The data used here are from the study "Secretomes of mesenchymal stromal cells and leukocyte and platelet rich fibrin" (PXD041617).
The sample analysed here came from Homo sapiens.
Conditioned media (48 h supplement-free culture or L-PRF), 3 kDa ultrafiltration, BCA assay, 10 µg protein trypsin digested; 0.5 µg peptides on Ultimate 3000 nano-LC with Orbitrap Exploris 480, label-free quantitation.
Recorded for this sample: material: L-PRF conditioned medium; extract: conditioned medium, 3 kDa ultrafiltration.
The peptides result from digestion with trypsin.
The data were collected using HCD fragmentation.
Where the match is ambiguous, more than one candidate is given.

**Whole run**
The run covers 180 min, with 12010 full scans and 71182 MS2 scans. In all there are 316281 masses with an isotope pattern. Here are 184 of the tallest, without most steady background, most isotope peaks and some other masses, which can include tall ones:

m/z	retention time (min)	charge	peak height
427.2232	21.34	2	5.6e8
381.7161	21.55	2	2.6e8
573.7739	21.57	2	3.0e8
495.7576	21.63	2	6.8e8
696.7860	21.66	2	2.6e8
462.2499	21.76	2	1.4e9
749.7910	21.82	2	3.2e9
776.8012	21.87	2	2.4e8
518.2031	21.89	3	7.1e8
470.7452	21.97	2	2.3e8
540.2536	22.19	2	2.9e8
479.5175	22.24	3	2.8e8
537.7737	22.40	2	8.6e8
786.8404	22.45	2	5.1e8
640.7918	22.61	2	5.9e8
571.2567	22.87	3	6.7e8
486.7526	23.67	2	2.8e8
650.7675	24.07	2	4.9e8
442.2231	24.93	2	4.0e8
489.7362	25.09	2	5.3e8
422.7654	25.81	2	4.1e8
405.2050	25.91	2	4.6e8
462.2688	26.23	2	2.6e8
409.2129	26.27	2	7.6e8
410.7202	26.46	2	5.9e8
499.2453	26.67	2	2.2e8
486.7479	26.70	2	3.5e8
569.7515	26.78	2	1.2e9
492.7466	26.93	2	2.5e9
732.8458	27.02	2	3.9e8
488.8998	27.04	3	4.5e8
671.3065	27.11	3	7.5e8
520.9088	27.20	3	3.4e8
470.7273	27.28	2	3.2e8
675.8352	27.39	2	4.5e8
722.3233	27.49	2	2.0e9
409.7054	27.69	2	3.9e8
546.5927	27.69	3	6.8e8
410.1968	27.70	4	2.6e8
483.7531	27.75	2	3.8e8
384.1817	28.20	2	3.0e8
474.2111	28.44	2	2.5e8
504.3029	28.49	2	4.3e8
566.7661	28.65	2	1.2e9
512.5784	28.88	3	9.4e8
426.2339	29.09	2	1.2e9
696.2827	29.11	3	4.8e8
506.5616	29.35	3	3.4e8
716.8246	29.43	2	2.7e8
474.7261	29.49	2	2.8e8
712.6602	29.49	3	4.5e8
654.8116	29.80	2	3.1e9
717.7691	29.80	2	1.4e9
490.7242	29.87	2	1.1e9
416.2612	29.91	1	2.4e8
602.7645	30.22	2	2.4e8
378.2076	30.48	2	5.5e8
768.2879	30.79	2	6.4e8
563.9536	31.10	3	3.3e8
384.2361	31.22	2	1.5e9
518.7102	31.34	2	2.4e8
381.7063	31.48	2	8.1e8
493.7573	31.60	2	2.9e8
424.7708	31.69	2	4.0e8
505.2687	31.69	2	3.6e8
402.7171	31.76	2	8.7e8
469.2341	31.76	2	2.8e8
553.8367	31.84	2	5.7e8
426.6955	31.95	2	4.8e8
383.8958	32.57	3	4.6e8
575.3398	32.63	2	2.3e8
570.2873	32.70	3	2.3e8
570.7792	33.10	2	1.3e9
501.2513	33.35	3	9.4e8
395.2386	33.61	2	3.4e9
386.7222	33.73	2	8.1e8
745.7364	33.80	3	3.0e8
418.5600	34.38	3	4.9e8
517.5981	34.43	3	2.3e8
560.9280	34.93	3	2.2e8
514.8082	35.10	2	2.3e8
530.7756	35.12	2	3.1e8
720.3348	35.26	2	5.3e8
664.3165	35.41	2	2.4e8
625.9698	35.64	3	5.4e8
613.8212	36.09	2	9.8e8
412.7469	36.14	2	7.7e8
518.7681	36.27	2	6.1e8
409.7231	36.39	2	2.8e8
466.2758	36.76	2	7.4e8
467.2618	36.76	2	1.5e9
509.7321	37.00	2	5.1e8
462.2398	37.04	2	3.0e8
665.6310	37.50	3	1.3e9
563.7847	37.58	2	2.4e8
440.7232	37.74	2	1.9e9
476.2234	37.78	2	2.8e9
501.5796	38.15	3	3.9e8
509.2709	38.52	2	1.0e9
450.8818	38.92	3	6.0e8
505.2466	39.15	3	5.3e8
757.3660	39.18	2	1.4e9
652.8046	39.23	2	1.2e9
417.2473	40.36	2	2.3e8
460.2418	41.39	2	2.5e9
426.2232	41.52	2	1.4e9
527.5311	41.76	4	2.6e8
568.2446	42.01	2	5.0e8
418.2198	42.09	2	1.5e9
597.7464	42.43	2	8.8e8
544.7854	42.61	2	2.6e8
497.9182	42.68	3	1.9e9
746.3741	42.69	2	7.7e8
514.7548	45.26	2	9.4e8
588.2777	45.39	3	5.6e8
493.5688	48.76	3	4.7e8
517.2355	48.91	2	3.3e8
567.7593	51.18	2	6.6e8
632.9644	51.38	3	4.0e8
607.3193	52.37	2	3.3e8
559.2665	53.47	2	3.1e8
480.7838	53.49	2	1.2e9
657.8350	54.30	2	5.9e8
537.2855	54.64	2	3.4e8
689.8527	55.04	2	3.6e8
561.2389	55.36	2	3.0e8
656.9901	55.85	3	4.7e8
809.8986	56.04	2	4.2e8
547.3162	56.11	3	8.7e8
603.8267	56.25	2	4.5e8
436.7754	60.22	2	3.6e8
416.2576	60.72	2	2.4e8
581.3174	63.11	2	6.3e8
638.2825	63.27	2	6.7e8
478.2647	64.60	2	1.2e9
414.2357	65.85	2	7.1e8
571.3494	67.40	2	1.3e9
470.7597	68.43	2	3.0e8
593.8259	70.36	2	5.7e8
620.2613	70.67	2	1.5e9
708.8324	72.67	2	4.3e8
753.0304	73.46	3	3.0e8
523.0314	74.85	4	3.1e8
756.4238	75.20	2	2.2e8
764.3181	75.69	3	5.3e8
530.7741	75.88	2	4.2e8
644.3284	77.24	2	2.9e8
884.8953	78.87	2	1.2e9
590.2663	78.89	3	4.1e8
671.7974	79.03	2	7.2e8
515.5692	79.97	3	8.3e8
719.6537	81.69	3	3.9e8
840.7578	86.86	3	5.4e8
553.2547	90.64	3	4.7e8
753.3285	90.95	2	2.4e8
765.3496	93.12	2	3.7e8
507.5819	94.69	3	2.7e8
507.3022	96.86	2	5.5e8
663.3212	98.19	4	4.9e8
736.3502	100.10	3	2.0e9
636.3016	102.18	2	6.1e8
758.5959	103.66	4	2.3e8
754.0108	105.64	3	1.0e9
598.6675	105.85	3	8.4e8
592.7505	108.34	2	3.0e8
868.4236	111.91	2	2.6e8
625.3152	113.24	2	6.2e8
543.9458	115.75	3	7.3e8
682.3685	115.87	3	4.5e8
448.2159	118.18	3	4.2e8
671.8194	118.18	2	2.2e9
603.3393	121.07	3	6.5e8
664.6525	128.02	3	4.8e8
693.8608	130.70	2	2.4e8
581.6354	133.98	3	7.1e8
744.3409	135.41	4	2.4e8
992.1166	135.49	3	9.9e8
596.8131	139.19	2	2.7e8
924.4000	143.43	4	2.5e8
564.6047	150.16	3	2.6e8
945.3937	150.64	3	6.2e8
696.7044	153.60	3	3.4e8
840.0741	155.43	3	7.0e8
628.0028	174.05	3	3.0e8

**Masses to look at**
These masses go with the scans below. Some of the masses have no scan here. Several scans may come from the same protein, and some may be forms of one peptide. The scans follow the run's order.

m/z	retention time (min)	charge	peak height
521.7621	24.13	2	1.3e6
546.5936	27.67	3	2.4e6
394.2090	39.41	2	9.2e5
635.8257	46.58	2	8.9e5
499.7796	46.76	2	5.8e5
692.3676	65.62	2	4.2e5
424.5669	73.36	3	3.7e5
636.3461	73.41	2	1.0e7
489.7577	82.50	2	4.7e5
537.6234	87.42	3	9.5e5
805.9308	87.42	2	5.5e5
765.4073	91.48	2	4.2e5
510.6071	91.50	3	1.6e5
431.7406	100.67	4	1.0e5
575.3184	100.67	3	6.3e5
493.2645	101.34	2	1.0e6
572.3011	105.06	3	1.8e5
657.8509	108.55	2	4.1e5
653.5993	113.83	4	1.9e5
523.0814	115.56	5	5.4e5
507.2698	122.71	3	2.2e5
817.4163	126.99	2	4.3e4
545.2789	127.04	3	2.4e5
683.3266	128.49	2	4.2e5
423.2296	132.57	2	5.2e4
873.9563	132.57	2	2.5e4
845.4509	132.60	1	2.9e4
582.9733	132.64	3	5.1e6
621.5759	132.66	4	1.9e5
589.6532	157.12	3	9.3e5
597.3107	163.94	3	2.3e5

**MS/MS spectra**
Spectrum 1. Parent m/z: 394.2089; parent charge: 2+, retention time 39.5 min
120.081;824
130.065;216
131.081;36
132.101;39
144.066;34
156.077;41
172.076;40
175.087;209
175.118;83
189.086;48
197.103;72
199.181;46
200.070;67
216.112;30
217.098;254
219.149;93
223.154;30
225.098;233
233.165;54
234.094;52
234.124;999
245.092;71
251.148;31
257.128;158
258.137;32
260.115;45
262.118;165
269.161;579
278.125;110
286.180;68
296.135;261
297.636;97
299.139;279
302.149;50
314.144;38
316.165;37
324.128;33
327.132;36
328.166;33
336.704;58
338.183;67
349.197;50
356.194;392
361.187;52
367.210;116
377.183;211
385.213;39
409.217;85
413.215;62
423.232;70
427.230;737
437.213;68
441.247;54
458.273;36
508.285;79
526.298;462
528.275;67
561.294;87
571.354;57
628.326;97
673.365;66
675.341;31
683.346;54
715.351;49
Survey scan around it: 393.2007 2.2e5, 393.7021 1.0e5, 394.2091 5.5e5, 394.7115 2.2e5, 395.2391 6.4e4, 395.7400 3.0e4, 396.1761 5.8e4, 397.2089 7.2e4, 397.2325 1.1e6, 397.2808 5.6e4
Peak identities: 132.101 (y1 +I), 269.161 (y2 +H), 356.194 (y3 +S), 427.230 (y4 +A), 526.298 (y5 +V), 673.365 (y6 +F), 262.118 (b2 +NF), 361.187 (b3 +V), 251.148 (y2-H2O), 338.183 (y3-H2O), 409.217 (y4-H2O), 508.285 (y5-H2O), 245.092 (b2-NH3), 234.124 (a2), 197.103 (SH-CO internal), 225.098 (SH internal), 278.125 (ASH-H2O internal), 296.135 (ASH internal), 120.081 (imm. F)
Likeliest peptide: NFVASHI
Match probability: 99%
From: Apolipoprotein B-100 (APOB, P04114)

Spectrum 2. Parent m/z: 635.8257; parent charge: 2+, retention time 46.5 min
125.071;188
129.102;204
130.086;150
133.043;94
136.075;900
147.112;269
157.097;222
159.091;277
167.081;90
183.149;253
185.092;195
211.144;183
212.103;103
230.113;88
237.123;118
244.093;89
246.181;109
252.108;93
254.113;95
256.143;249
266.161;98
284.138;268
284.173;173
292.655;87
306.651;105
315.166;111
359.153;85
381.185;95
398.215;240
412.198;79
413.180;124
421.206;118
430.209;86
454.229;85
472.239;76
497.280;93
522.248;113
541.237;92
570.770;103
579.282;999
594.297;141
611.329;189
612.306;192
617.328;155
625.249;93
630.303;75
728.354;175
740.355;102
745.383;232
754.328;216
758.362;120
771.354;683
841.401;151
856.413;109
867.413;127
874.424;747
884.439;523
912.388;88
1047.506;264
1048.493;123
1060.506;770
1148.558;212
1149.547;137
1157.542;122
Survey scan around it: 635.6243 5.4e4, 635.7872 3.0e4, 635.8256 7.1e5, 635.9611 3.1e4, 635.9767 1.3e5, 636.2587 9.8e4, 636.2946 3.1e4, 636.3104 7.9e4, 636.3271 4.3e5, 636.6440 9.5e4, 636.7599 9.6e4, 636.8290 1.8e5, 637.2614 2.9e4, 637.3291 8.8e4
Peak identities: 147.112 (y1 +K), 246.181 (y2 +V), 617.328 (y5 +NEQ), 745.383 (y6 +Q), 874.424 (y7 +E), 1060.506 (y8 +W), 579.282 (y9²⁺ +P), 211.144 (b2 +LP), 129.102 (y1-H2O), 130.086 (y1-NH3), 728.354 (y6-NH3), 856.413 (y7-H2O), 522.248 (y8-NH3²⁺), 570.770 (y9-NH3²⁺), 183.149 (a2), 413.180 (PWE internal), 541.237 (PWEQ internal), 159.091 (imm. W)
Likeliest peptide: LPWEQNEQVK
Match probability: 99%
From: Apolipoprotein B-100 (APOB, P04114)

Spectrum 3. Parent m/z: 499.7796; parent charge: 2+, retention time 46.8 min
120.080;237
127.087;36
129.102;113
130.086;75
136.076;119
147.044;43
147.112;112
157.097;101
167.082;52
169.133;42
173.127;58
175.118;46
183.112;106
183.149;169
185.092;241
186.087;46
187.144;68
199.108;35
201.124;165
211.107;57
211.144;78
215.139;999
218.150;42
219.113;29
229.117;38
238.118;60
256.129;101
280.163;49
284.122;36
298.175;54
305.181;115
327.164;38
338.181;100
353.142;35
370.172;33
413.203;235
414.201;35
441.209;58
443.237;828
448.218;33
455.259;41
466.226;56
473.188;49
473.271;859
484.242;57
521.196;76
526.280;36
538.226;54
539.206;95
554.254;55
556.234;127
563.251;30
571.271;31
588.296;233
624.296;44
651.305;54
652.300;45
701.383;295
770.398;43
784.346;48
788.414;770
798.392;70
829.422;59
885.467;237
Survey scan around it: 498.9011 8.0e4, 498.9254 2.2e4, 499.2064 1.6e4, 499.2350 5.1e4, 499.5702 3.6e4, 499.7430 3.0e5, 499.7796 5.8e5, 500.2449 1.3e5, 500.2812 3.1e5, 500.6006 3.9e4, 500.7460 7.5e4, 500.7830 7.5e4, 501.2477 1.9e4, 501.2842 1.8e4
Peak identities: 147.112 (y1 +K), 218.150 (y2 +A), 305.181 (y3 +S), 473.271 (y5 +PA), 588.296 (y6 +D), 701.383 (y7 +L), 788.414 (y8 +S), 885.467 (y9 +P), 443.237 (y9²⁺), 211.144 (b2 +LP), 298.175 (b3 +S), 129.102 (y1-H2O), 130.086 (y1-NH3), 201.124 (y2-NH3), 455.259 (y5-H2O), 571.271 (y6-NH3), 770.398 (y8-H2O), 280.163 (b3-H2O), 183.149 (a2), 157.097 (PS-CO internal), 167.082 (PS-H2O internal), 185.092 (PS internal), 229.117 (LD internal), 238.118 (PAS-H2O internal), 256.129 (PAS internal), 284.122 (DPA internal), 327.164 (PASA internal), 413.203 (PSLD internal)
Likeliest peptide: LPSLDPASAK
Match probability: 99%
From: Apolipoprotein B-100 (APOB, P04114)

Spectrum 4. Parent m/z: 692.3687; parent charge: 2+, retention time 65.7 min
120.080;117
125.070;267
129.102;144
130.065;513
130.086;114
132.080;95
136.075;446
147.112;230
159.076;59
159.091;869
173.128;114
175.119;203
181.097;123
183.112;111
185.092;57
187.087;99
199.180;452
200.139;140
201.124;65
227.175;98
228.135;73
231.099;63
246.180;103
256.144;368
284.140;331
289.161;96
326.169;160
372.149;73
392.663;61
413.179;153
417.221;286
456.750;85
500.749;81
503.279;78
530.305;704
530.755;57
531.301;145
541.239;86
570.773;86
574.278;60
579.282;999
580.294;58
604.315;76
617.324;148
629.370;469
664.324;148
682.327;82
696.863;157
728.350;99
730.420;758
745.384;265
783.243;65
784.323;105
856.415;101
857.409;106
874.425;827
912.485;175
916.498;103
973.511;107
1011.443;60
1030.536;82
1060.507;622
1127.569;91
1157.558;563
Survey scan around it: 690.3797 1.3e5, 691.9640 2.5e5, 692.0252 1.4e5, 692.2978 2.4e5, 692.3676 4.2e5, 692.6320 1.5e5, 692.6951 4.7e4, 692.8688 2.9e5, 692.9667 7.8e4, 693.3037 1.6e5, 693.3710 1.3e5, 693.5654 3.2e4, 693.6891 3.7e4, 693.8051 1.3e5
Compared with scan 2, the neutral mass is about 113.09 Da heavier. Recurring here: that scan's y1, y2, y5, y6, y7, y8 and y9²⁺.
Peak identities: 147.112 (y1 +K), 246.180 (y2 +V), 503.279 (y4 +EQ), 617.324 (y5 +N), 745.384 (y6 +Q), 874.425 (y7 +E), 1060.507 (y8 +W), 530.755 (y8²⁺), 1157.558 (y9 +P), 579.282 (y9²⁺), 227.175 (b2 +IL), 129.102 (y1-H2O), 130.086 (y1-NH3), 728.350 (y6-NH3), 856.415 (y7-H2O), 570.773 (y9-NH3²⁺), 199.180 (a2), 200.139 (QV-CO internal), 228.135 (QV internal), 256.144 (PW-CO internal), 284.140 (PW internal), 372.149 (EQN internal), 413.179 (PWE internal), 541.239 (PWEQ internal), 784.323 (PWEQNE internal), 159.091 (imm. W)
Likeliest peptide: ILPWEQNEQVK
Match probability: 99%
From: Apolipoprotein B-100 (APOB, P04114)

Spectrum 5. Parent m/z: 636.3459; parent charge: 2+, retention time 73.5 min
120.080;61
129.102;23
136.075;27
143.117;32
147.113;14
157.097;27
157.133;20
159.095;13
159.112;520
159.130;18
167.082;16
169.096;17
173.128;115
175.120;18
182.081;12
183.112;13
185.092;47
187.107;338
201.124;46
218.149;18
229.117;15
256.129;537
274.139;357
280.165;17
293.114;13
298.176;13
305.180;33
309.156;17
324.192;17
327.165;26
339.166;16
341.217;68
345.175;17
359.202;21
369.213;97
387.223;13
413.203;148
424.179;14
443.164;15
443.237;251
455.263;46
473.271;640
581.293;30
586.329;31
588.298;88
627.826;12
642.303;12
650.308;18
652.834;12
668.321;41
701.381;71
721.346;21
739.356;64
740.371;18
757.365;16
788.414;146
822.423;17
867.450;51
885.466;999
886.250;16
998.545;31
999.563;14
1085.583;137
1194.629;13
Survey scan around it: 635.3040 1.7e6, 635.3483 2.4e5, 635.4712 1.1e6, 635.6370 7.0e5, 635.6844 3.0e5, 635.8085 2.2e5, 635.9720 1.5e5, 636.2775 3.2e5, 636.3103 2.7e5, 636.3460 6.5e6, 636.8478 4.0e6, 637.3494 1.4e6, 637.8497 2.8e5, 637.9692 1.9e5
Relative to scan 3, this peptide measures about 273.13 Da heavier. The peaks in common include that scan's y2, y3, y5, y6, y7, y8, y9 and y9²⁺.
Peak identities: 147.113 (y1 +K), 218.149 (y2 +A), 305.180 (y3 +S), 473.271 (y5 +PA), 588.298 (y6 +D), 701.381 (y7 +L), 788.414 (y8 +S), 885.466 (y9 +P), 443.237 (y9²⁺), 998.545 (y10 +L), 1085.583 (y11 +S), 187.107 (b2 +SV), 274.139 (b3 +S), 387.223 (b4 +L), 129.102 (y1-H2O), 201.124 (y2-NH3), 455.263 (y5-H2O), 867.450 (y9-H2O), 169.096 (b2-H2O), 256.129 (b3-H2O), 369.213 (b4-H2O), 159.112 (a2), 627.826 (precursor-NH3²⁺), 157.097 (PS-CO internal), 167.082 (PS-H2O internal), 185.092 (PS internal), 229.117 (LD internal), 280.165 (SLP-H2O internal), 298.176 (SLP internal), 327.165 (PASA internal), 413.203 (PSLD internal), 581.293 (PSLDPA internal)
Likeliest peptide: SVSLPSLDPASAK
Match probability: 99%
From: Apolipoprotein B-100 (APOB, P04114)

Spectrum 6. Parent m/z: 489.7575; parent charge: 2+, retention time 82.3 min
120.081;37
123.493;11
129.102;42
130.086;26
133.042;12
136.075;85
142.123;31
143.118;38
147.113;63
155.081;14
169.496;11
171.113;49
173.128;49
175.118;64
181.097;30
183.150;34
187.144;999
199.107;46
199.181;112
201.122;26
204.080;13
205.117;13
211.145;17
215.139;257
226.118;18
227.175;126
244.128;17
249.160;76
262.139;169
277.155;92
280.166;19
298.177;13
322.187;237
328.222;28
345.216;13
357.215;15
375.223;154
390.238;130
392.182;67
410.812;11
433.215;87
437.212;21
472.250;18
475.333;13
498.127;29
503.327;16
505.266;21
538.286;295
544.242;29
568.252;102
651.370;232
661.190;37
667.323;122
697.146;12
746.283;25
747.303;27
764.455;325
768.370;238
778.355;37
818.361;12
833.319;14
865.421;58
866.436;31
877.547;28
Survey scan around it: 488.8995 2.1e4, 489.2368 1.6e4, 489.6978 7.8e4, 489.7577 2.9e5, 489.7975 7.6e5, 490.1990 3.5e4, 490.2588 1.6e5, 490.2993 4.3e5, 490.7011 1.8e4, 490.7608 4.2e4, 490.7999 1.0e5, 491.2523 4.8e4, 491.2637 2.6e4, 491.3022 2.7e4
Peak identities: 175.118 (y1 +R), 322.187 (y2 +F), 437.212 (y3 +D), 568.252 (y4 +M), 667.323 (y5 +V), 768.370 (y6 +T), 865.421 (y7 +P), 433.215 (y7²⁺), 211.145 (b2 +LP), 183.150 (a2), 120.081 (imm. F)
Likeliest peptide: LPTVMDFR
Match probability: 99%
From: Apolipoprotein B-100 (APOB, P04114)

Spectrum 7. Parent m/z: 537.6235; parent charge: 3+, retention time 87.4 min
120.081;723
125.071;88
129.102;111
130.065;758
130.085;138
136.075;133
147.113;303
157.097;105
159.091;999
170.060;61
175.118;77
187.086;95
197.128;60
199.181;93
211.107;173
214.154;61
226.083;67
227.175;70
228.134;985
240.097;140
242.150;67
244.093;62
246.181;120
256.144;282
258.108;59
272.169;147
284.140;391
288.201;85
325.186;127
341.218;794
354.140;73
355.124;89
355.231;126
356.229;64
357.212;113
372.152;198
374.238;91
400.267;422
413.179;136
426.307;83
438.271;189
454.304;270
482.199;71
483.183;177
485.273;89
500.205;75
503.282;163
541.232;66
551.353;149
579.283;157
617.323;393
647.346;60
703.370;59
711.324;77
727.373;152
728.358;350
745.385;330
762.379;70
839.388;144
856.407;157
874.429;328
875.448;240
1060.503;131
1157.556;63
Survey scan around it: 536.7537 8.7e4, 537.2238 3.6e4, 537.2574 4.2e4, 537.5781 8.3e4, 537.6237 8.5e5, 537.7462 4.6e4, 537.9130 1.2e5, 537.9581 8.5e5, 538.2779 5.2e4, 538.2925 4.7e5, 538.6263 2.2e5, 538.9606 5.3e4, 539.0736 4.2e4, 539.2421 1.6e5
Compared with scan 4, this peptide measures about 227.13 Da heavier. The peaks in common include that scan's y2, y4, y5, y6, y7, y8, y9 and y9²⁺. Shifted by that mass: scan 4's b2 to 454.304 (b4 here).
Peak identities: 147.113 (y1 +K), 246.181 (y2 +V), 374.238 (y3 +Q), 503.282 (y4 +E), 617.323 (y5 +N), 745.385 (y6 +Q), 874.429 (y7 +E), 1060.503 (y8 +W), 1157.556 (y9 +P), 579.283 (y9²⁺), 228.134 (b2 +VQ), 341.218 (b3 +I), 454.304 (b4 +L), 551.353 (b5 +P), 129.102 (y1-H2O), 130.085 (y1-NH3), 356.229 (y3-H2O), 357.212 (y3-NH3), 485.273 (y4-H2O), 727.373 (y6-H2O), 728.358 (y6-NH3), 856.407 (y7-H2O), 211.107 (b2-NH3), 426.307 (a4), 199.181 (IL-CO internal), 214.154 (QI-CO internal), 226.083 (NE-H2O internal), 227.175 (IL internal), 240.097 (EQ-H2O internal), 242.150 (QI internal), 244.093 (NE internal), 256.144 (PW-CO internal), 258.108 (EQ internal), 284.140 (PW internal), 354.140 (EQN-H2O internal), 355.231 (QIL internal), 372.152 (EQN internal), 413.179 (PWE internal), 159.091 (imm. W)
Likeliest peptide: VQILPWEQNEQVK
Match probability: 99%
From: Apolipoprotein B-100 (APOB, P04114)

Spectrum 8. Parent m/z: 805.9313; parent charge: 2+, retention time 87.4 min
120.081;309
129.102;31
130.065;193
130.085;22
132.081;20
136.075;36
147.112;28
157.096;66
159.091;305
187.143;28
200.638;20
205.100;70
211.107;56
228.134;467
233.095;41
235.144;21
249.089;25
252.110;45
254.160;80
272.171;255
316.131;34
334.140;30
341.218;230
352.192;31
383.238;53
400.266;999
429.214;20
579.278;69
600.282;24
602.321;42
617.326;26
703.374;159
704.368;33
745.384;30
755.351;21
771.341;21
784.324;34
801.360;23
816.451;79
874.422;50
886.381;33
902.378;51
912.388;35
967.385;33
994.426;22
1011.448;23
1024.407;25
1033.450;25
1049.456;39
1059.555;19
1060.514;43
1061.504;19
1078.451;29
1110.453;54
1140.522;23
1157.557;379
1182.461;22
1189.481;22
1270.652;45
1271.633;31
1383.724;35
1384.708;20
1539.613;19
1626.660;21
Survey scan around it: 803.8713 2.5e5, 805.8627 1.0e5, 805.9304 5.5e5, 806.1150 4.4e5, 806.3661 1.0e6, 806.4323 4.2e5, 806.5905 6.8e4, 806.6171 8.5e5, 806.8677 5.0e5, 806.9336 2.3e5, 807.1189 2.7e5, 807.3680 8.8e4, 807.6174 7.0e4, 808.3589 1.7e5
The same neutral mass as scan 7, at another charge and at about the same time. Recurring here: that scan's b3, y1, y5, y6, y7, y8, y9 and y9²⁺.
Peak identities: 147.112 (y1 +K), 617.326 (y5), 745.384 (y6 +Q), 874.422 (y7 +E), 1060.514 (y8 +W), 1157.557 (y9 +P), 579.278 (y9²⁺), 1270.652 (y10 +L), 1383.724 (y11 +I), 228.134 (b2 +VQ), 341.218 (b3 +I), 129.102 (y1-H2O), 130.085 (y1-NH3), 1140.522 (y9-NH3), 211.107 (b2-NH3), 784.324 (PWEQNE internal), 159.091 (imm. W)
Likeliest peptide: VQILPWEQNEQVK
Match probability: 99%
From: Apolipoprotein B-100 (APOB, P04114)

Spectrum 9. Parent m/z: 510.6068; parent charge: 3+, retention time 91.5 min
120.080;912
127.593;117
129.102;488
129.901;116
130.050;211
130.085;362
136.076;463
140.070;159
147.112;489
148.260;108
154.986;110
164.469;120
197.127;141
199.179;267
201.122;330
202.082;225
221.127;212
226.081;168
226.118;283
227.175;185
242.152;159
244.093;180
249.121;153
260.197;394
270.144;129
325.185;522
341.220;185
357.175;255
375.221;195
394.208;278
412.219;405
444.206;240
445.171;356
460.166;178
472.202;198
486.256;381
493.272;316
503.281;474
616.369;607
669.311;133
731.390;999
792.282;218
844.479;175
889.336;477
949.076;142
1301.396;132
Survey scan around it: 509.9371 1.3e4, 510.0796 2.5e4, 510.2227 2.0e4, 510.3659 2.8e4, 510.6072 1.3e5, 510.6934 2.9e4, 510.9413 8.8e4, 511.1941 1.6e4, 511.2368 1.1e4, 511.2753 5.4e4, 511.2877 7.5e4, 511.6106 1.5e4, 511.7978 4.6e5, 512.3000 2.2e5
Peak identities: 147.112 (y1 +K), 260.197 (y2 +L), 375.221 (y3 +D), 503.281 (y4 +Q), 616.369 (y5 +I), 731.390 (y6 +D), 844.479 (y7 +L), 227.175 (b2 +IL), 341.220 (b3 +N), 129.102 (y1-H2O), 130.085 (y1-NH3), 486.256 (y4-NH3), 669.311 (b6-NH3), 199.179 (a2), 357.175 (DIQ internal), 444.206 (LNSE internal), 460.166 (NSEE internal), 472.202 (DIQD internal)
Likeliest peptide: ILNSEELDIQDLK
Match probability: 99%
From: Apolipoprotein B-100 (APOB, P04114)

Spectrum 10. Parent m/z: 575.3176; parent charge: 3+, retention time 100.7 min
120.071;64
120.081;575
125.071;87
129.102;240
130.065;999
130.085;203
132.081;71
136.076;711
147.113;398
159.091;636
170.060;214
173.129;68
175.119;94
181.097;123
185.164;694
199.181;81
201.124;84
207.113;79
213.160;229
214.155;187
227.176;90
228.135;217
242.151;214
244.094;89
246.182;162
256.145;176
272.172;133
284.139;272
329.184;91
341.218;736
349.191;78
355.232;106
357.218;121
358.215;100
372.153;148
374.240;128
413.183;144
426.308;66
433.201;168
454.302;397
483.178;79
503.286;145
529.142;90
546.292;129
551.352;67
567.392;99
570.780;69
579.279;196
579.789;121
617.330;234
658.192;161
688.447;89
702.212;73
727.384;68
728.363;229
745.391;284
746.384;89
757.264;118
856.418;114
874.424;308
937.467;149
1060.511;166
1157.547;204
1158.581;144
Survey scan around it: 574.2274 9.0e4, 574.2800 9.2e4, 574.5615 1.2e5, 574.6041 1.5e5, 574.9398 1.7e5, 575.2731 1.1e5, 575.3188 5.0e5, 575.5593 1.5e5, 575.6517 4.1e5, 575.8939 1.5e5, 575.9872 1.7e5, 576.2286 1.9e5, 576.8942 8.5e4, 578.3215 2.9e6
Compared with scan 7, this peptide measures about 113.08 Da heavier. Shared peaks include scan 7's y3, y4, y5, y6, y7, y8, y9 and y9²⁺. Shifted by that mass: that scan's b2 to 341.218 (b3 here), b3 to 454.302 (b4 here), b4 to 567.392 (b5 here).
Peak identities: 147.113 (y1 +K), 246.182 (y2 +V), 374.240 (y3 +Q), 503.286 (y4 +E), 617.330 (y5 +N), 745.391 (y6 +Q), 874.424 (y7 +E), 1060.511 (y8 +W), 1157.547 (y9 +P), 579.279 (y9²⁺), 213.160 (b2 +IV), 341.218 (b3 +Q), 454.302 (b4 +I), 567.392 (b5 +L), 129.102 (y1-H2O), 130.085 (y1-NH3), 357.218 (y3-NH3), 727.384 (y6-H2O), 728.363 (y6-NH3), 856.418 (y7-H2O), 570.780 (y9-NH3²⁺), 185.164 (a2), 426.308 (a4), 199.181 (IL-CO internal), 214.155 (QI-CO internal), 227.176 (IL internal), 228.135 (VQ internal), 242.151 (QI internal), 244.094 (NE internal), 256.145 (PW-CO internal), 284.139 (PW internal), 355.232 (QIL internal), 372.153 (EQN internal), 413.183 (PWE internal), 159.091 (imm. W)
Likeliest peptide: IVQILPWEQNEQVK
Match probability: 99%
From: Apolipoprotein B-100 (APOB, P04114)

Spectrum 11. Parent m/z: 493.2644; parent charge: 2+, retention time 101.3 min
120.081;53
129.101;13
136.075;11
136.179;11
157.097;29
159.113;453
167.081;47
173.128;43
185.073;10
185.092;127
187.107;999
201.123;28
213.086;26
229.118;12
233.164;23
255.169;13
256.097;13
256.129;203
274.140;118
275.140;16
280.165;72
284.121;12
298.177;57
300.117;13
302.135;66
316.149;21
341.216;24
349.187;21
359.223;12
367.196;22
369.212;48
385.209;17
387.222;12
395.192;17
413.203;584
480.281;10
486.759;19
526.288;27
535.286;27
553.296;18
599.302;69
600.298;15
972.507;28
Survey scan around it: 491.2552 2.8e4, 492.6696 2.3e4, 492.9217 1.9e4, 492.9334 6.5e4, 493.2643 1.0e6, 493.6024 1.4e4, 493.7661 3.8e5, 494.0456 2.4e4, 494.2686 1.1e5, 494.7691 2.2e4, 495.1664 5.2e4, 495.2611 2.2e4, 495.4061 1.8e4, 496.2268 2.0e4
Compared with scan 5, this peptide measures about 286.16 Da lighter. The peaks in common include scan 5's b2, b3 and b4. Shifted by that mass: that scan's y6 to 302.135 (y3 here), y9 to 599.302 (y6 here).
Peak identities: 302.135 (y3 +DPA), 599.302 (y6 +PSL), 187.107 (b2 +SV), 274.140 (b3 +S), 387.222 (b4 +L), 284.121 (y3-H2O), 256.129 (b3-H2O), 369.212 (b4-H2O), 553.296 (b6-H2O), 159.113 (a2), 157.097 (PS-CO internal), 167.081 (PS-H2O internal), 173.128 (SL-CO internal), 185.092 (PS internal), 201.123 (SL internal), 213.086 (DP internal), 229.118 (LD internal), 280.165 (SLP-H2O internal), 298.177 (SLP internal), 316.149 (SLD internal), 385.209 (SLPS internal), 413.203 (PSLD internal)
Likeliest peptide: SVSLPSLDPA
Match probability: 65%
From: Apolipoprotein B-100 (APOB, P04114), if the peptide is right

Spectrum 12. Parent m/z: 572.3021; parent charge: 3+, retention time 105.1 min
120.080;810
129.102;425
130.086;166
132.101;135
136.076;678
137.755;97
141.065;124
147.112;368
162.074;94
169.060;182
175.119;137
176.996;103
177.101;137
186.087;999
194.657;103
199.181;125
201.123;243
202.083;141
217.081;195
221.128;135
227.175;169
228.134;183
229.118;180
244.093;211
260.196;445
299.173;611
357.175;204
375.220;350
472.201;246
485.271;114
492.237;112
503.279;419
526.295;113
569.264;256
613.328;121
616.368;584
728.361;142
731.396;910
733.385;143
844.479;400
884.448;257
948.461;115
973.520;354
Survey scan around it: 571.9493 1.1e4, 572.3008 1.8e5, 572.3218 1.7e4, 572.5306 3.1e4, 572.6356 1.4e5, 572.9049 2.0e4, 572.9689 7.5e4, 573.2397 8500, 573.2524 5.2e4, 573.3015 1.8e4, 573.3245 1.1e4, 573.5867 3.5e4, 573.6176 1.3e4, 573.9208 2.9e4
Against scan 9, this peptide measures about 185.09 Da heavier. Shared peaks include that scan's y1, y2, y3, y4, y5, y6 and y7. Moved by the same mass: that scan's b3 to 526.295 (b5 here).
Peak identities: 147.112 (y1 +K), 260.196 (y2 +L), 375.220 (y3 +D), 503.279 (y4 +Q), 616.368 (y5 +I), 731.396 (y6 +D), 844.479 (y7 +L), 973.520 (y8 +E), 186.087 (b2 +AN), 299.173 (b3 +I), 526.295 (b5 +LN), 613.328 (b6 +S), 129.102 (y1-H2O), 130.086 (y1-NH3), 485.271 (y4-H2O), 169.060 (b2-NH3), 199.181 (IL-CO internal), 201.123 (LD-CO internal), 202.083 (NS internal), 217.081 (SE internal), 227.175 (IL internal), 228.134 (NI internal), 229.118 (LD internal), 244.093 (QD internal), 357.175 (DIQ internal), 472.201 (DIQD internal)
Likeliest peptide: ANILNSEELDIQDLK
Match probability: 99%
From: Apolipoprotein B-100 (APOB, P04114)

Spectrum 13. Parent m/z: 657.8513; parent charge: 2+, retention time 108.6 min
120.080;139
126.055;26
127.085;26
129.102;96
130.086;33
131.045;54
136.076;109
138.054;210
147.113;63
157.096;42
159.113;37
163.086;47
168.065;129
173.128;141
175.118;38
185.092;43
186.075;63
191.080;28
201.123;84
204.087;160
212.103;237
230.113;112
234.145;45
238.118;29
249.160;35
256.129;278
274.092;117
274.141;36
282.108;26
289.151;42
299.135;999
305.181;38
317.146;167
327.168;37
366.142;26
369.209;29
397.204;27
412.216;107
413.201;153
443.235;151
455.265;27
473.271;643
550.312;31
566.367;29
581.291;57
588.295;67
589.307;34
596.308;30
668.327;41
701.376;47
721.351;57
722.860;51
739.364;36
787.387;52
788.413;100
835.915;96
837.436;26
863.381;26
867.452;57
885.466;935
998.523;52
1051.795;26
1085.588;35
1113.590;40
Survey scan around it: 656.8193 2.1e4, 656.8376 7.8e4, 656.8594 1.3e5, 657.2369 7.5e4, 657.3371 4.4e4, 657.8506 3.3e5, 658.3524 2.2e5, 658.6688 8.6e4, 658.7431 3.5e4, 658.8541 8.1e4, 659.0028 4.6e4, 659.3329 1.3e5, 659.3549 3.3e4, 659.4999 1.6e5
Against scan 5, this peptide measures about 43.01 Da heavier. Recurring here: that scan's y3, y5, y6, y7, y8, y9, y9²⁺ and y11. Shifted by that mass: that scan's b2 to 230.113, b3 to 317.146.
Peak identities: 147.113 (y1 +K), 305.181 (y3 +SA), 473.271 (y5 +PA), 588.295 (y6 +D), 701.376 (y7 +L), 788.413 (y8 +S), 885.466 (y9 +P), 443.235 (y9²⁺), 1085.588 (y11 +SL), 131.045 (b1 +(carb)-S), 230.113 (b2 +V), 317.146 (b3 +S), 129.102 (y1-H2O), 130.086 (y1-NH3), 201.123 (y2-NH3), 455.265 (y5-H2O), 867.452 (y9-H2O), 212.103 (b2-H2O), 299.135 (b3-H2O), 412.216 (b4-H2O), 596.308 (b6-H2O), 289.151 (a3), 157.096 (PS-CO internal), 185.092 (PS internal), 238.118 (PAS-H2O internal), 256.129 (PAS internal), 327.168 (PASA internal), 397.204 (LDPA internal), 413.201 (PSLD internal), 581.291 (PSLDPA internal)
Likeliest peptide: (carb)-SVSLPSLDPASAK
Match probability: 90%
From: Apolipoprotein B-100 (APOB, P04114)

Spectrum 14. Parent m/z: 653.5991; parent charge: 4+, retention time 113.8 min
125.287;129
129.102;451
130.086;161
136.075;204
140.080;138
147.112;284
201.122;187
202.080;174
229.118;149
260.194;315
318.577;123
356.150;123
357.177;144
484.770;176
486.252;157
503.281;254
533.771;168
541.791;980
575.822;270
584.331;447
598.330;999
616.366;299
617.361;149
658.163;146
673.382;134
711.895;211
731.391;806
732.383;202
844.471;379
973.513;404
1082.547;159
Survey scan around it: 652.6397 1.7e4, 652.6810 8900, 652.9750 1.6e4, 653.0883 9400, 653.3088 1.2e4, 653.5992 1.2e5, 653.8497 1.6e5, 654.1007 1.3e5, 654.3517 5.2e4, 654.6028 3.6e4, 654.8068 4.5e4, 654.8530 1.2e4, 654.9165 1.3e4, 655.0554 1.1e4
Against scan 12, this peptide measures about 896.48 Da heavier. The peaks in common include scan 12's y1, y2, y4, y5, y6, y7 and y8.
Peak identities: 147.112 (y1 +K), 260.194 (y2 +L), 503.281 (y4 +QD), 616.366 (y5 +I), 731.391 (y6 +D), 844.471 (y7 +L), 973.513 (y8 +E), 484.770 (b9²⁺), 541.791 (b10²⁺ +N), 598.330 (b11²⁺ +I), 711.895 (b13²⁺ +LN), 129.102 (y1-H2O), 130.086 (y1-NH3), 486.252 (y4-NH3), 201.122 (LD-CO internal), 202.080 (NS internal), 229.118 (LD internal), 357.177 (DIQ internal)
Likeliest peptide: KNFVASHIANILNSEELDIQDLK
Match probability: 99%
From: Apolipoprotein B-100 (APOB, P04114)

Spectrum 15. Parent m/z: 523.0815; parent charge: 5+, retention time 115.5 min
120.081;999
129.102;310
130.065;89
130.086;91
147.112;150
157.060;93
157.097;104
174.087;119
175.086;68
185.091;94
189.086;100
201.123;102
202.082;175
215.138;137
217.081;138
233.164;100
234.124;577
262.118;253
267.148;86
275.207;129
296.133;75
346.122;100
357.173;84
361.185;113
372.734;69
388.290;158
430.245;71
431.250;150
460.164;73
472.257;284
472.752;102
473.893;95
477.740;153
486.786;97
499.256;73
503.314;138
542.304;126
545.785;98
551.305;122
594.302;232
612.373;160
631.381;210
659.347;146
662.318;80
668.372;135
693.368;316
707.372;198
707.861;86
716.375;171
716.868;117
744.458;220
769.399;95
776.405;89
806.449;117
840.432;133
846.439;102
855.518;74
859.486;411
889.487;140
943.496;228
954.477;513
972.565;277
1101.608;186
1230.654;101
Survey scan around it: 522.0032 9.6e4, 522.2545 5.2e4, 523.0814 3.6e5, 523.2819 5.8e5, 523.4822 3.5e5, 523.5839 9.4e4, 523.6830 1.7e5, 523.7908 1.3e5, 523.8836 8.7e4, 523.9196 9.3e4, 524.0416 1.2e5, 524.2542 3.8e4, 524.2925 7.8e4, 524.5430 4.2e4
Peak identities: 147.112 (y1 +K), 275.207 (y2 +K), 388.290 (y3 +L), 503.314 (y4 +D), 631.381 (y5 +Q), 744.458 (y6 +I), 372.734 (y6²⁺), 859.486 (y7 +D), 430.245 (y7²⁺), 972.565 (y8 +L), 486.786 (y8²⁺), 1101.608 (y9 +E), 551.305 (y9²⁺), 1230.654 (y10 +E), 659.347 (y11²⁺ +S), 716.375 (y12²⁺ +N), 262.118 (b2 +NF), 361.185 (b3 +V), 769.399 (b7), 840.432 (b8 +A), 954.477 (b9 +N), 477.740 (b9²⁺), 129.102 (y1-H2O), 130.086 (y1-NH3), 542.304 (y9-H2O²⁺), 707.372 (y12-H2O²⁺), 707.861 (y12-NH3²⁺), 234.124 (a2), 174.087 (NS-CO internal), 189.086 (SE-CO internal), 202.082 (NS internal), 217.081 (SE internal), 296.133 (ASH internal), 346.122 (SEE internal), 357.173 (DIQ internal), 460.164 (NSEE internal), 120.081 (imm. F)
Likeliest peptide: NFVASHIANILNSEELDIQDLKK
Match probability: 99%
From: Apolipoprotein B-100 (APOB, P04114)

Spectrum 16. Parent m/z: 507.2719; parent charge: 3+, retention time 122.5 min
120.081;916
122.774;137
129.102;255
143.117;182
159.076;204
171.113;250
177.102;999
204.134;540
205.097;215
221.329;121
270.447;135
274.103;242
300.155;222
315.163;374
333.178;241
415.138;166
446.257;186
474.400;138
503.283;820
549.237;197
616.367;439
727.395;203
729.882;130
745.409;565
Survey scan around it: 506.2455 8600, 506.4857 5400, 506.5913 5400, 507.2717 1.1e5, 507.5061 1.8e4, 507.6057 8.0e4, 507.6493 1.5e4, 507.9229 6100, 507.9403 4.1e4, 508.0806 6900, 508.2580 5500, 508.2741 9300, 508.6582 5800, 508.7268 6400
Peak identities: 204.134 (y2 +GK), 333.178 (y3 +E), 446.257 (y4 +L), 503.283 (y5 +G), 616.367 (y6 +I), 745.409 (y7 +E), 205.097 (b2 +GF), 549.237 (b6), 129.102 (y1-H2O), 315.163 (y3-H2O), 727.395 (y7-H2O), 177.102 (a2), 143.117 (IG-CO internal), 159.076 (AS internal), 171.113 (IG internal), 274.103 (SAD internal), 300.155 (ADL internal), 120.081 (imm. F)
Likeliest peptide: GFASADLIEIGLEGK
Match probability: 99%
From: Apolipoprotein B-100 (APOB, P04114)

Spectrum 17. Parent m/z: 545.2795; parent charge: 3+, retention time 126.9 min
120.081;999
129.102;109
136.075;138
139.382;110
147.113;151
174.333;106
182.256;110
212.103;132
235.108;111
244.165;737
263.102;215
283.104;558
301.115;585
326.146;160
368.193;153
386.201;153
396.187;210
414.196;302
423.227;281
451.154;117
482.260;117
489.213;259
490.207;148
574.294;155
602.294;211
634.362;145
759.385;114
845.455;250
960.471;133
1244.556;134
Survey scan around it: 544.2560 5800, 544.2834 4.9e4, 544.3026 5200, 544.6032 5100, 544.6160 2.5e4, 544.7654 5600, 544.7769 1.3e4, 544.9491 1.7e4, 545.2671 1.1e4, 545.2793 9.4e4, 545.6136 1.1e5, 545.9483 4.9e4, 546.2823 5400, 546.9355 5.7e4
Peak identities: 147.113 (y1 +K), 244.165 (y2 +P), 634.362 (y5 +NYL), 845.455 (y7 +PN), 423.227 (y7²⁺), 960.471 (y8 +D), 301.115 (b3 +EGN), 414.196 (b4 +L), 129.102 (y1-H2O), 283.104 (b3-H2O), 396.187 (b4-H2O), 386.201 (a4), 212.103 (PN internal), 235.108 (FD-CO internal), 263.102 (FD internal), 326.146 (PNN internal), 489.213 (PNNY internal), 602.294 (PNNYL internal), 120.081 (imm. F), 136.075 (imm. Y)
Likeliest peptide: EGNLIFDPNNYLPK
Match probability: 99%
From: Apolipoprotein B-100 (APOB, P04114)

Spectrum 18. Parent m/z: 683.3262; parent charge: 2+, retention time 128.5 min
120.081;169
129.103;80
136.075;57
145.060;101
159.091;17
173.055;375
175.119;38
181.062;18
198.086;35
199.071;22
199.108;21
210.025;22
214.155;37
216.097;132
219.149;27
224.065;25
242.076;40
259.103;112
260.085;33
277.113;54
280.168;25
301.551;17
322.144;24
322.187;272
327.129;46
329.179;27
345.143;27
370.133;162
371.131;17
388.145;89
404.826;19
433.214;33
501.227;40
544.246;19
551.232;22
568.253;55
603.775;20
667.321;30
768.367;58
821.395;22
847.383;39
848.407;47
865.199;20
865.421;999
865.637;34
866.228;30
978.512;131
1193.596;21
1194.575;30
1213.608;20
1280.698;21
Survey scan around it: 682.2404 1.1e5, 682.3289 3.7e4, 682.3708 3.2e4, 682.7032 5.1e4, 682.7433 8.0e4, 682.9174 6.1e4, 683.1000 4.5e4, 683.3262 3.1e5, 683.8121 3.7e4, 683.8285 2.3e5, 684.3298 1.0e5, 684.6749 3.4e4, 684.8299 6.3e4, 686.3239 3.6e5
Relative to scan 6, this peptide measures about 387.14 Da heavier. The peaks in common include that scan's y1, y2, y4, y5, y6, y7 and y7²⁺.
Peak identities: 175.119 (y1 +R), 322.187 (y2 +F), 568.253 (y4 +MD), 667.321 (y5 +V), 768.367 (y6 +T), 865.421 (y7 +P), 433.214 (y7²⁺), 978.512 (y8 +L), 1193.596 (y10 +SQ), 173.055 (b1 +(carb)-E), 260.085 (b2 +S), 388.145 (b3 +Q), 501.227 (b4 +L), 551.232 (y4-NH3), 242.076 (b2-H2O), 370.133 (b3-H2O), 145.060 (a1), 198.086 (SQ-H2O internal), 199.108 (PT internal), 216.097 (SQ internal), 329.179 (SQL internal), 544.246 (PTVMD internal), 120.081 (imm. F)
Likeliest peptide: (carb)-ESQLPTVMDFR
Match probability: 90%
From: Apolipoprotein B-100 (APOB, P04114)

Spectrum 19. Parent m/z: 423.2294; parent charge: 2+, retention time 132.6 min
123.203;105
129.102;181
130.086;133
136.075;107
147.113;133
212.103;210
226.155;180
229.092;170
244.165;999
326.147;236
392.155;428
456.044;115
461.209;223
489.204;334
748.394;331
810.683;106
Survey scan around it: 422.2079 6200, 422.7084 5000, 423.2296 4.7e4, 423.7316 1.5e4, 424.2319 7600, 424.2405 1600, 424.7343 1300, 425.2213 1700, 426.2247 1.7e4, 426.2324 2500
Peak identities: 147.113 (y1 +K), 244.165 (y2 +P), 748.394 (y6), 212.103 (b2 +PN), 326.147 (b3 +N), 489.204 (b4 +Y), 129.102 (y1-H2O), 130.086 (y1-NH3), 226.155 (y2-H2O), 229.092 (NN internal), 392.155 (NNY internal), 136.075 (imm. Y)
Likeliest peptide: PNNYLPK
Match probability: 99%
From: Apolipoprotein B-100 (APOB, P04114)

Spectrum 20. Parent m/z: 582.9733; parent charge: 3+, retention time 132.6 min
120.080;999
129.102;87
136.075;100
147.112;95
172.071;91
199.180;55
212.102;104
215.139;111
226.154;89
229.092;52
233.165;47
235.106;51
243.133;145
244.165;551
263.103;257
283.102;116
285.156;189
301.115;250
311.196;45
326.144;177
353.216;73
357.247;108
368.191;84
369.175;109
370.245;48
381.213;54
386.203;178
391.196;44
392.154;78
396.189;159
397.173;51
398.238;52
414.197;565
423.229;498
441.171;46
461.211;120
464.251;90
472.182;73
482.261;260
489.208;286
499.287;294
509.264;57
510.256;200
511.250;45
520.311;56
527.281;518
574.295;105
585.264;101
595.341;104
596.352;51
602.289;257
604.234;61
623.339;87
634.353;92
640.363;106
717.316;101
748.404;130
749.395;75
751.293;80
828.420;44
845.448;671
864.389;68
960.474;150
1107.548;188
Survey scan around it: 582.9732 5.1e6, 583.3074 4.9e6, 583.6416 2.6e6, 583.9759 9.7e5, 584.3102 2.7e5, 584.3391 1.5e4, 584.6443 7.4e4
Against scan 17, the neutral mass is about 113.08 Da heavier. Shared peaks include scan 17's y1, y2, y5, y7, y7²⁺ and y8. Shifted by that mass: scan 17's b3 to 414.197 (b4 here), b4 to 527.281 (b5 here).
Peak identities: 147.112 (y1 +K), 244.165 (y2 +P), 357.247 (y3 +L), 520.311 (y4 +Y), 634.353 (y5 +N), 748.404 (y6 +N), 845.448 (y7 +P), 423.229 (y7²⁺), 960.474 (y8 +D), 1107.548 (y9 +F), 243.133 (b2 +IE), 414.197 (b4 +GN), 527.281 (b5 +L), 640.363 (b6 +I), 129.102 (y1-H2O), 226.154 (y2-H2O), 828.420 (y7-NH3), 396.189 (b4-H2O), 397.173 (b4-NH3), 510.256 (b5-NH3), 623.339 (b6-NH3), 215.139 (a2), 386.203 (a4), 499.287 (a5), 172.071 (GN internal), 212.102 (PN internal), 229.092 (NN internal), 235.106 (FD-CO internal), 263.103 (FD internal), 283.102 (EGN-H2O internal), 285.156 (GNL internal), 301.115 (EGN internal), 326.144 (PNN internal), 391.196 (NYL internal), 392.154 (NNY internal), 398.238 (GNLI internal), 441.171 (DPNN internal), 489.208 (PNNY internal), 602.289 (PNNYL internal), 120.080 (imm. F), 136.075 (imm. Y)
Likeliest peptide: IEGNLIFDPNNYLPK
Match probability: 99%
From: Apolipoprotein B-100 (APOB, P04114)

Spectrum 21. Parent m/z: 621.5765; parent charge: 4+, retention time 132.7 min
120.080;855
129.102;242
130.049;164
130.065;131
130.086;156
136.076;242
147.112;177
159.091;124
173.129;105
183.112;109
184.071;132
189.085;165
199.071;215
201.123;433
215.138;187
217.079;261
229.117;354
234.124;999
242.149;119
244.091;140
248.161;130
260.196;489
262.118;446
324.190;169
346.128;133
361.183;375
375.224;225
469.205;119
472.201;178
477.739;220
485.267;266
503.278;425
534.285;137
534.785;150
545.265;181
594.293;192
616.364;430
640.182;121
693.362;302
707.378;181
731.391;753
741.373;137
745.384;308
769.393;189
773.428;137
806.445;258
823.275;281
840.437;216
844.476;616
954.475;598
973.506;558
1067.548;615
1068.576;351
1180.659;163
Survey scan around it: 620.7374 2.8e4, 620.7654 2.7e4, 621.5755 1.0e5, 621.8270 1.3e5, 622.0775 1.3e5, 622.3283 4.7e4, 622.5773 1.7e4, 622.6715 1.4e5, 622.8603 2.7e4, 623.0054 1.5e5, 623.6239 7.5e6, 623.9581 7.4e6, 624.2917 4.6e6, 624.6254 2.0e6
Relative to scan 14, the neutral mass is about 128.09 Da lighter. Shared peaks include that scan's y1, y2, y4, y5, y6, y7 and y8. Moved by the same mass, divided by the ion's charge: that scan's b10²⁺ to 477.739 (b9²⁺ here), b11²⁺ to 534.285 (b10²⁺ here).
Peak identities: 147.112 (y1 +K), 260.196 (y2 +L), 375.224 (y3 +D), 503.278 (y4 +Q), 616.364 (y5 +I), 731.391 (y6 +D), 844.476 (y7 +L), 973.506 (y8 +E), 262.118 (b2 +NF), 361.183 (b3 +V), 769.393 (b7), 840.437 (b8 +A), 954.475 (b9 +N), 477.739 (b9²⁺), 1067.548 (b10 +I), 534.285 (b10²⁺), 1180.659 (b11 +L), 129.102 (y1-H2O), 130.086 (y1-NH3), 485.267 (y4-H2O), 234.124 (a2), 189.085 (SE-CO internal), 199.071 (SE-H2O internal), 201.123 (LD-CO internal), 217.079 (SE internal), 229.117 (LD internal), 242.149 (IQ internal), 244.091 (QD internal), 472.201 (DIQD internal), 120.080 (imm. F), 534.785 (b10²⁺ 13C)
Likeliest peptide: NFVASHIANILNSEELDIQDLK
Match probability: 99%
From: Apolipoprotein B-100 (APOB, P04114)

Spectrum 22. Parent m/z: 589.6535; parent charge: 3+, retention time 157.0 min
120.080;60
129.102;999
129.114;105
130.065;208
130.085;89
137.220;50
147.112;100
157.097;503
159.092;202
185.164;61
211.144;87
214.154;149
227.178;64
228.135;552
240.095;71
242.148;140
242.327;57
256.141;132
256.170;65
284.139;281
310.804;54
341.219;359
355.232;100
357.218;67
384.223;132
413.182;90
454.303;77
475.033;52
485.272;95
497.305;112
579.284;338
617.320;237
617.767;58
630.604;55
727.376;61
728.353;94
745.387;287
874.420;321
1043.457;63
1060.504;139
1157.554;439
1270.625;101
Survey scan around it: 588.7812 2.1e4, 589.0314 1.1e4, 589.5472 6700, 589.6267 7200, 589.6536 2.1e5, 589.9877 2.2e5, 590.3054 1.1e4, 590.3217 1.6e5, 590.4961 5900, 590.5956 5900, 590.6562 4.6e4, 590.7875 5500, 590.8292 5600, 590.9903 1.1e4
Relative to scan 10, the neutral mass is about 43.01 Da heavier. The peaks in common include scan 10's y1, y5, y6, y7, y8, y9 and y9²⁺. Moved by the same mass: that scan's b2 to 256.170, b3 to 384.223, b4 to 497.305.
Peak identities: 147.112 (y1 +K), 617.320 (y5), 745.387 (y6 +Q), 874.420 (y7 +E), 1060.504 (y8 +W), 1157.554 (y9 +P), 579.284 (y9²⁺), 1270.625 (y10 +L), 157.097 (b1 +(carb)-I), 256.170 (b2 +V), 384.223 (b3 +Q), 497.305 (b4 +I), 130.085 (y1-NH3), 357.218 (y3-NH3), 485.272 (y4-H2O), 727.376 (y6-H2O), 728.353 (y6-NH3), 129.102 (a1), 211.144 (LP internal), 214.154 (QI-CO internal), 228.135 (VQ internal), 242.148 (QI internal), 256.141 (PW-CO internal), 284.139 (PW internal), 341.219 (VQI internal), 355.232 (QIL internal), 413.182 (PWE internal), 454.303 (VQIL internal), 159.092 (imm. W)
Likeliest peptide: (carb)-IVQILPWEQNEQVK
Match probability: 90%
From: Apolipoprotein B-100 (APOB, P04114)

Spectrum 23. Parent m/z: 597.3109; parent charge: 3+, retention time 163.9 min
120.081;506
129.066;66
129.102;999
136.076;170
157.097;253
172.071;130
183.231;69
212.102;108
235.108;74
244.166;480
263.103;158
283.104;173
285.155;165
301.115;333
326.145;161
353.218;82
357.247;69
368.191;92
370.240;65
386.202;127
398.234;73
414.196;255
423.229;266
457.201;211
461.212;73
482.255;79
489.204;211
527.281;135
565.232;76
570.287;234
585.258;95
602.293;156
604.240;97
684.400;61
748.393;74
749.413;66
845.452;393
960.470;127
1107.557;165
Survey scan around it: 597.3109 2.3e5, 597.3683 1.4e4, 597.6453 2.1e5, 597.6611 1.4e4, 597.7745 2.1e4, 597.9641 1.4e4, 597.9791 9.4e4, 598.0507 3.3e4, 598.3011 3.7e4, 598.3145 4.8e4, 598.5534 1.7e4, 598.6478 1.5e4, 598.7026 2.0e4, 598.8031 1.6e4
Against scan 20, the neutral mass is about 43.01 Da heavier. The peaks in common include that scan's y2, y3, y6, y7, y7²⁺, y8 and y9. Moved by the same mass: scan 20's b4 to 457.201, b5 to 570.287.
Peak identities: 244.166 (y2 +PK), 357.247 (y3 +L), 748.393 (y6 +NNY), 845.452 (y7 +P), 423.229 (y7²⁺), 960.470 (y8 +D), 1107.557 (y9 +F), 157.097 (b1 +(carb)-I), 457.201 (b4 +EGN), 570.287 (b5 +L), 129.102 (a1), 172.071 (GN internal), 212.102 (PN internal), 235.108 (FD-CO internal), 263.103 (FD internal), 283.104 (EGN-H2O internal), 285.155 (GNL internal), 301.115 (EGN internal), 326.145 (PNN internal), 414.196 (EGNL internal), 489.204 (PNNY internal), 602.293 (PNNYL internal), 120.081 (imm. F), 136.076 (imm. Y)
Likeliest peptide: (carb)-IEGNLIFDPNNYLPK
Match probability: 90%
From: Apolipoprotein B-100 (APOB, P04114)

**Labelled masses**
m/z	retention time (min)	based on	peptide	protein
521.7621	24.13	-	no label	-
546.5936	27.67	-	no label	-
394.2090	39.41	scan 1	NFVASHI	APOB
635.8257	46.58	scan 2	LPWEQNEQVK	APOB
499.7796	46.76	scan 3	LPSLDPASAK	APOB
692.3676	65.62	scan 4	ILPWEQNEQVK	APOB
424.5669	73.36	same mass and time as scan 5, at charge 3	SVSLPSLDPASAK	APOB
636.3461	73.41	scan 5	SVSLPSLDPASAK	APOB
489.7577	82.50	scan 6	LPTVMDFR	APOB
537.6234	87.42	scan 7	VQILPWEQNEQVK	APOB
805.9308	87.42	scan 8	VQILPWEQNEQVK	APOB
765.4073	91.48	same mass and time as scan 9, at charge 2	ILNSEELDIQDLK	APOB
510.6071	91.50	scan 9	ILNSEELDIQDLK	APOB
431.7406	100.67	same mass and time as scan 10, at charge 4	IVQILPWEQNEQVK	APOB
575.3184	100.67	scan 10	IVQILPWEQNEQVK	APOB
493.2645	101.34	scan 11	SVSLPSLDPA (uncertain)	APOB, if the peptide is right
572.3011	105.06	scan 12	ANILNSEELDIQDLK	APOB
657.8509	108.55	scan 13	(carb)-SVSLPSLDPASAK	APOB
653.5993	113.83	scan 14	KNFVASHIANILNSEELDIQDLK	APOB
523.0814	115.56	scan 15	NFVASHIANILNSEELDIQDLKK	APOB
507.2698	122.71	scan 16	GFASADLIEIGLEGK	APOB
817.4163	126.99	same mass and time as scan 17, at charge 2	EGNLIFDPNNYLPK	APOB
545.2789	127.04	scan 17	EGNLIFDPNNYLPK	APOB
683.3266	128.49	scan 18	(carb)-ESQLPTVMDFR	APOB
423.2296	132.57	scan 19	PNNYLPK	APOB
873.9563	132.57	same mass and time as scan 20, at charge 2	IEGNLIFDPNNYLPK	APOB
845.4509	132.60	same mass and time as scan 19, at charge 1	PNNYLPK	APOB
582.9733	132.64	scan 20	IEGNLIFDPNNYLPK	APOB
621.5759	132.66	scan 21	NFVASHIANILNSEELDIQDLK	APOB
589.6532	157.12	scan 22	(carb)-IVQILPWEQNEQVK	APOB
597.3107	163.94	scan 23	(carb)-IEGNLIFDPNNYLPK	APOB

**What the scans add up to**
- Scans 1, 2, 3, 4, 5, 6, 7, 8, 9, 10, 12, 13, 14, 15, 16, 17, 18, 19, 20, 21, 22 and 23: 18 peptides of Apolipoprotein B-100 (APOB, P04114). These scans cover residues 577-613, 621-631, 642-669 and 681-695 of its 4563 residues. Scan 11 may belong here too.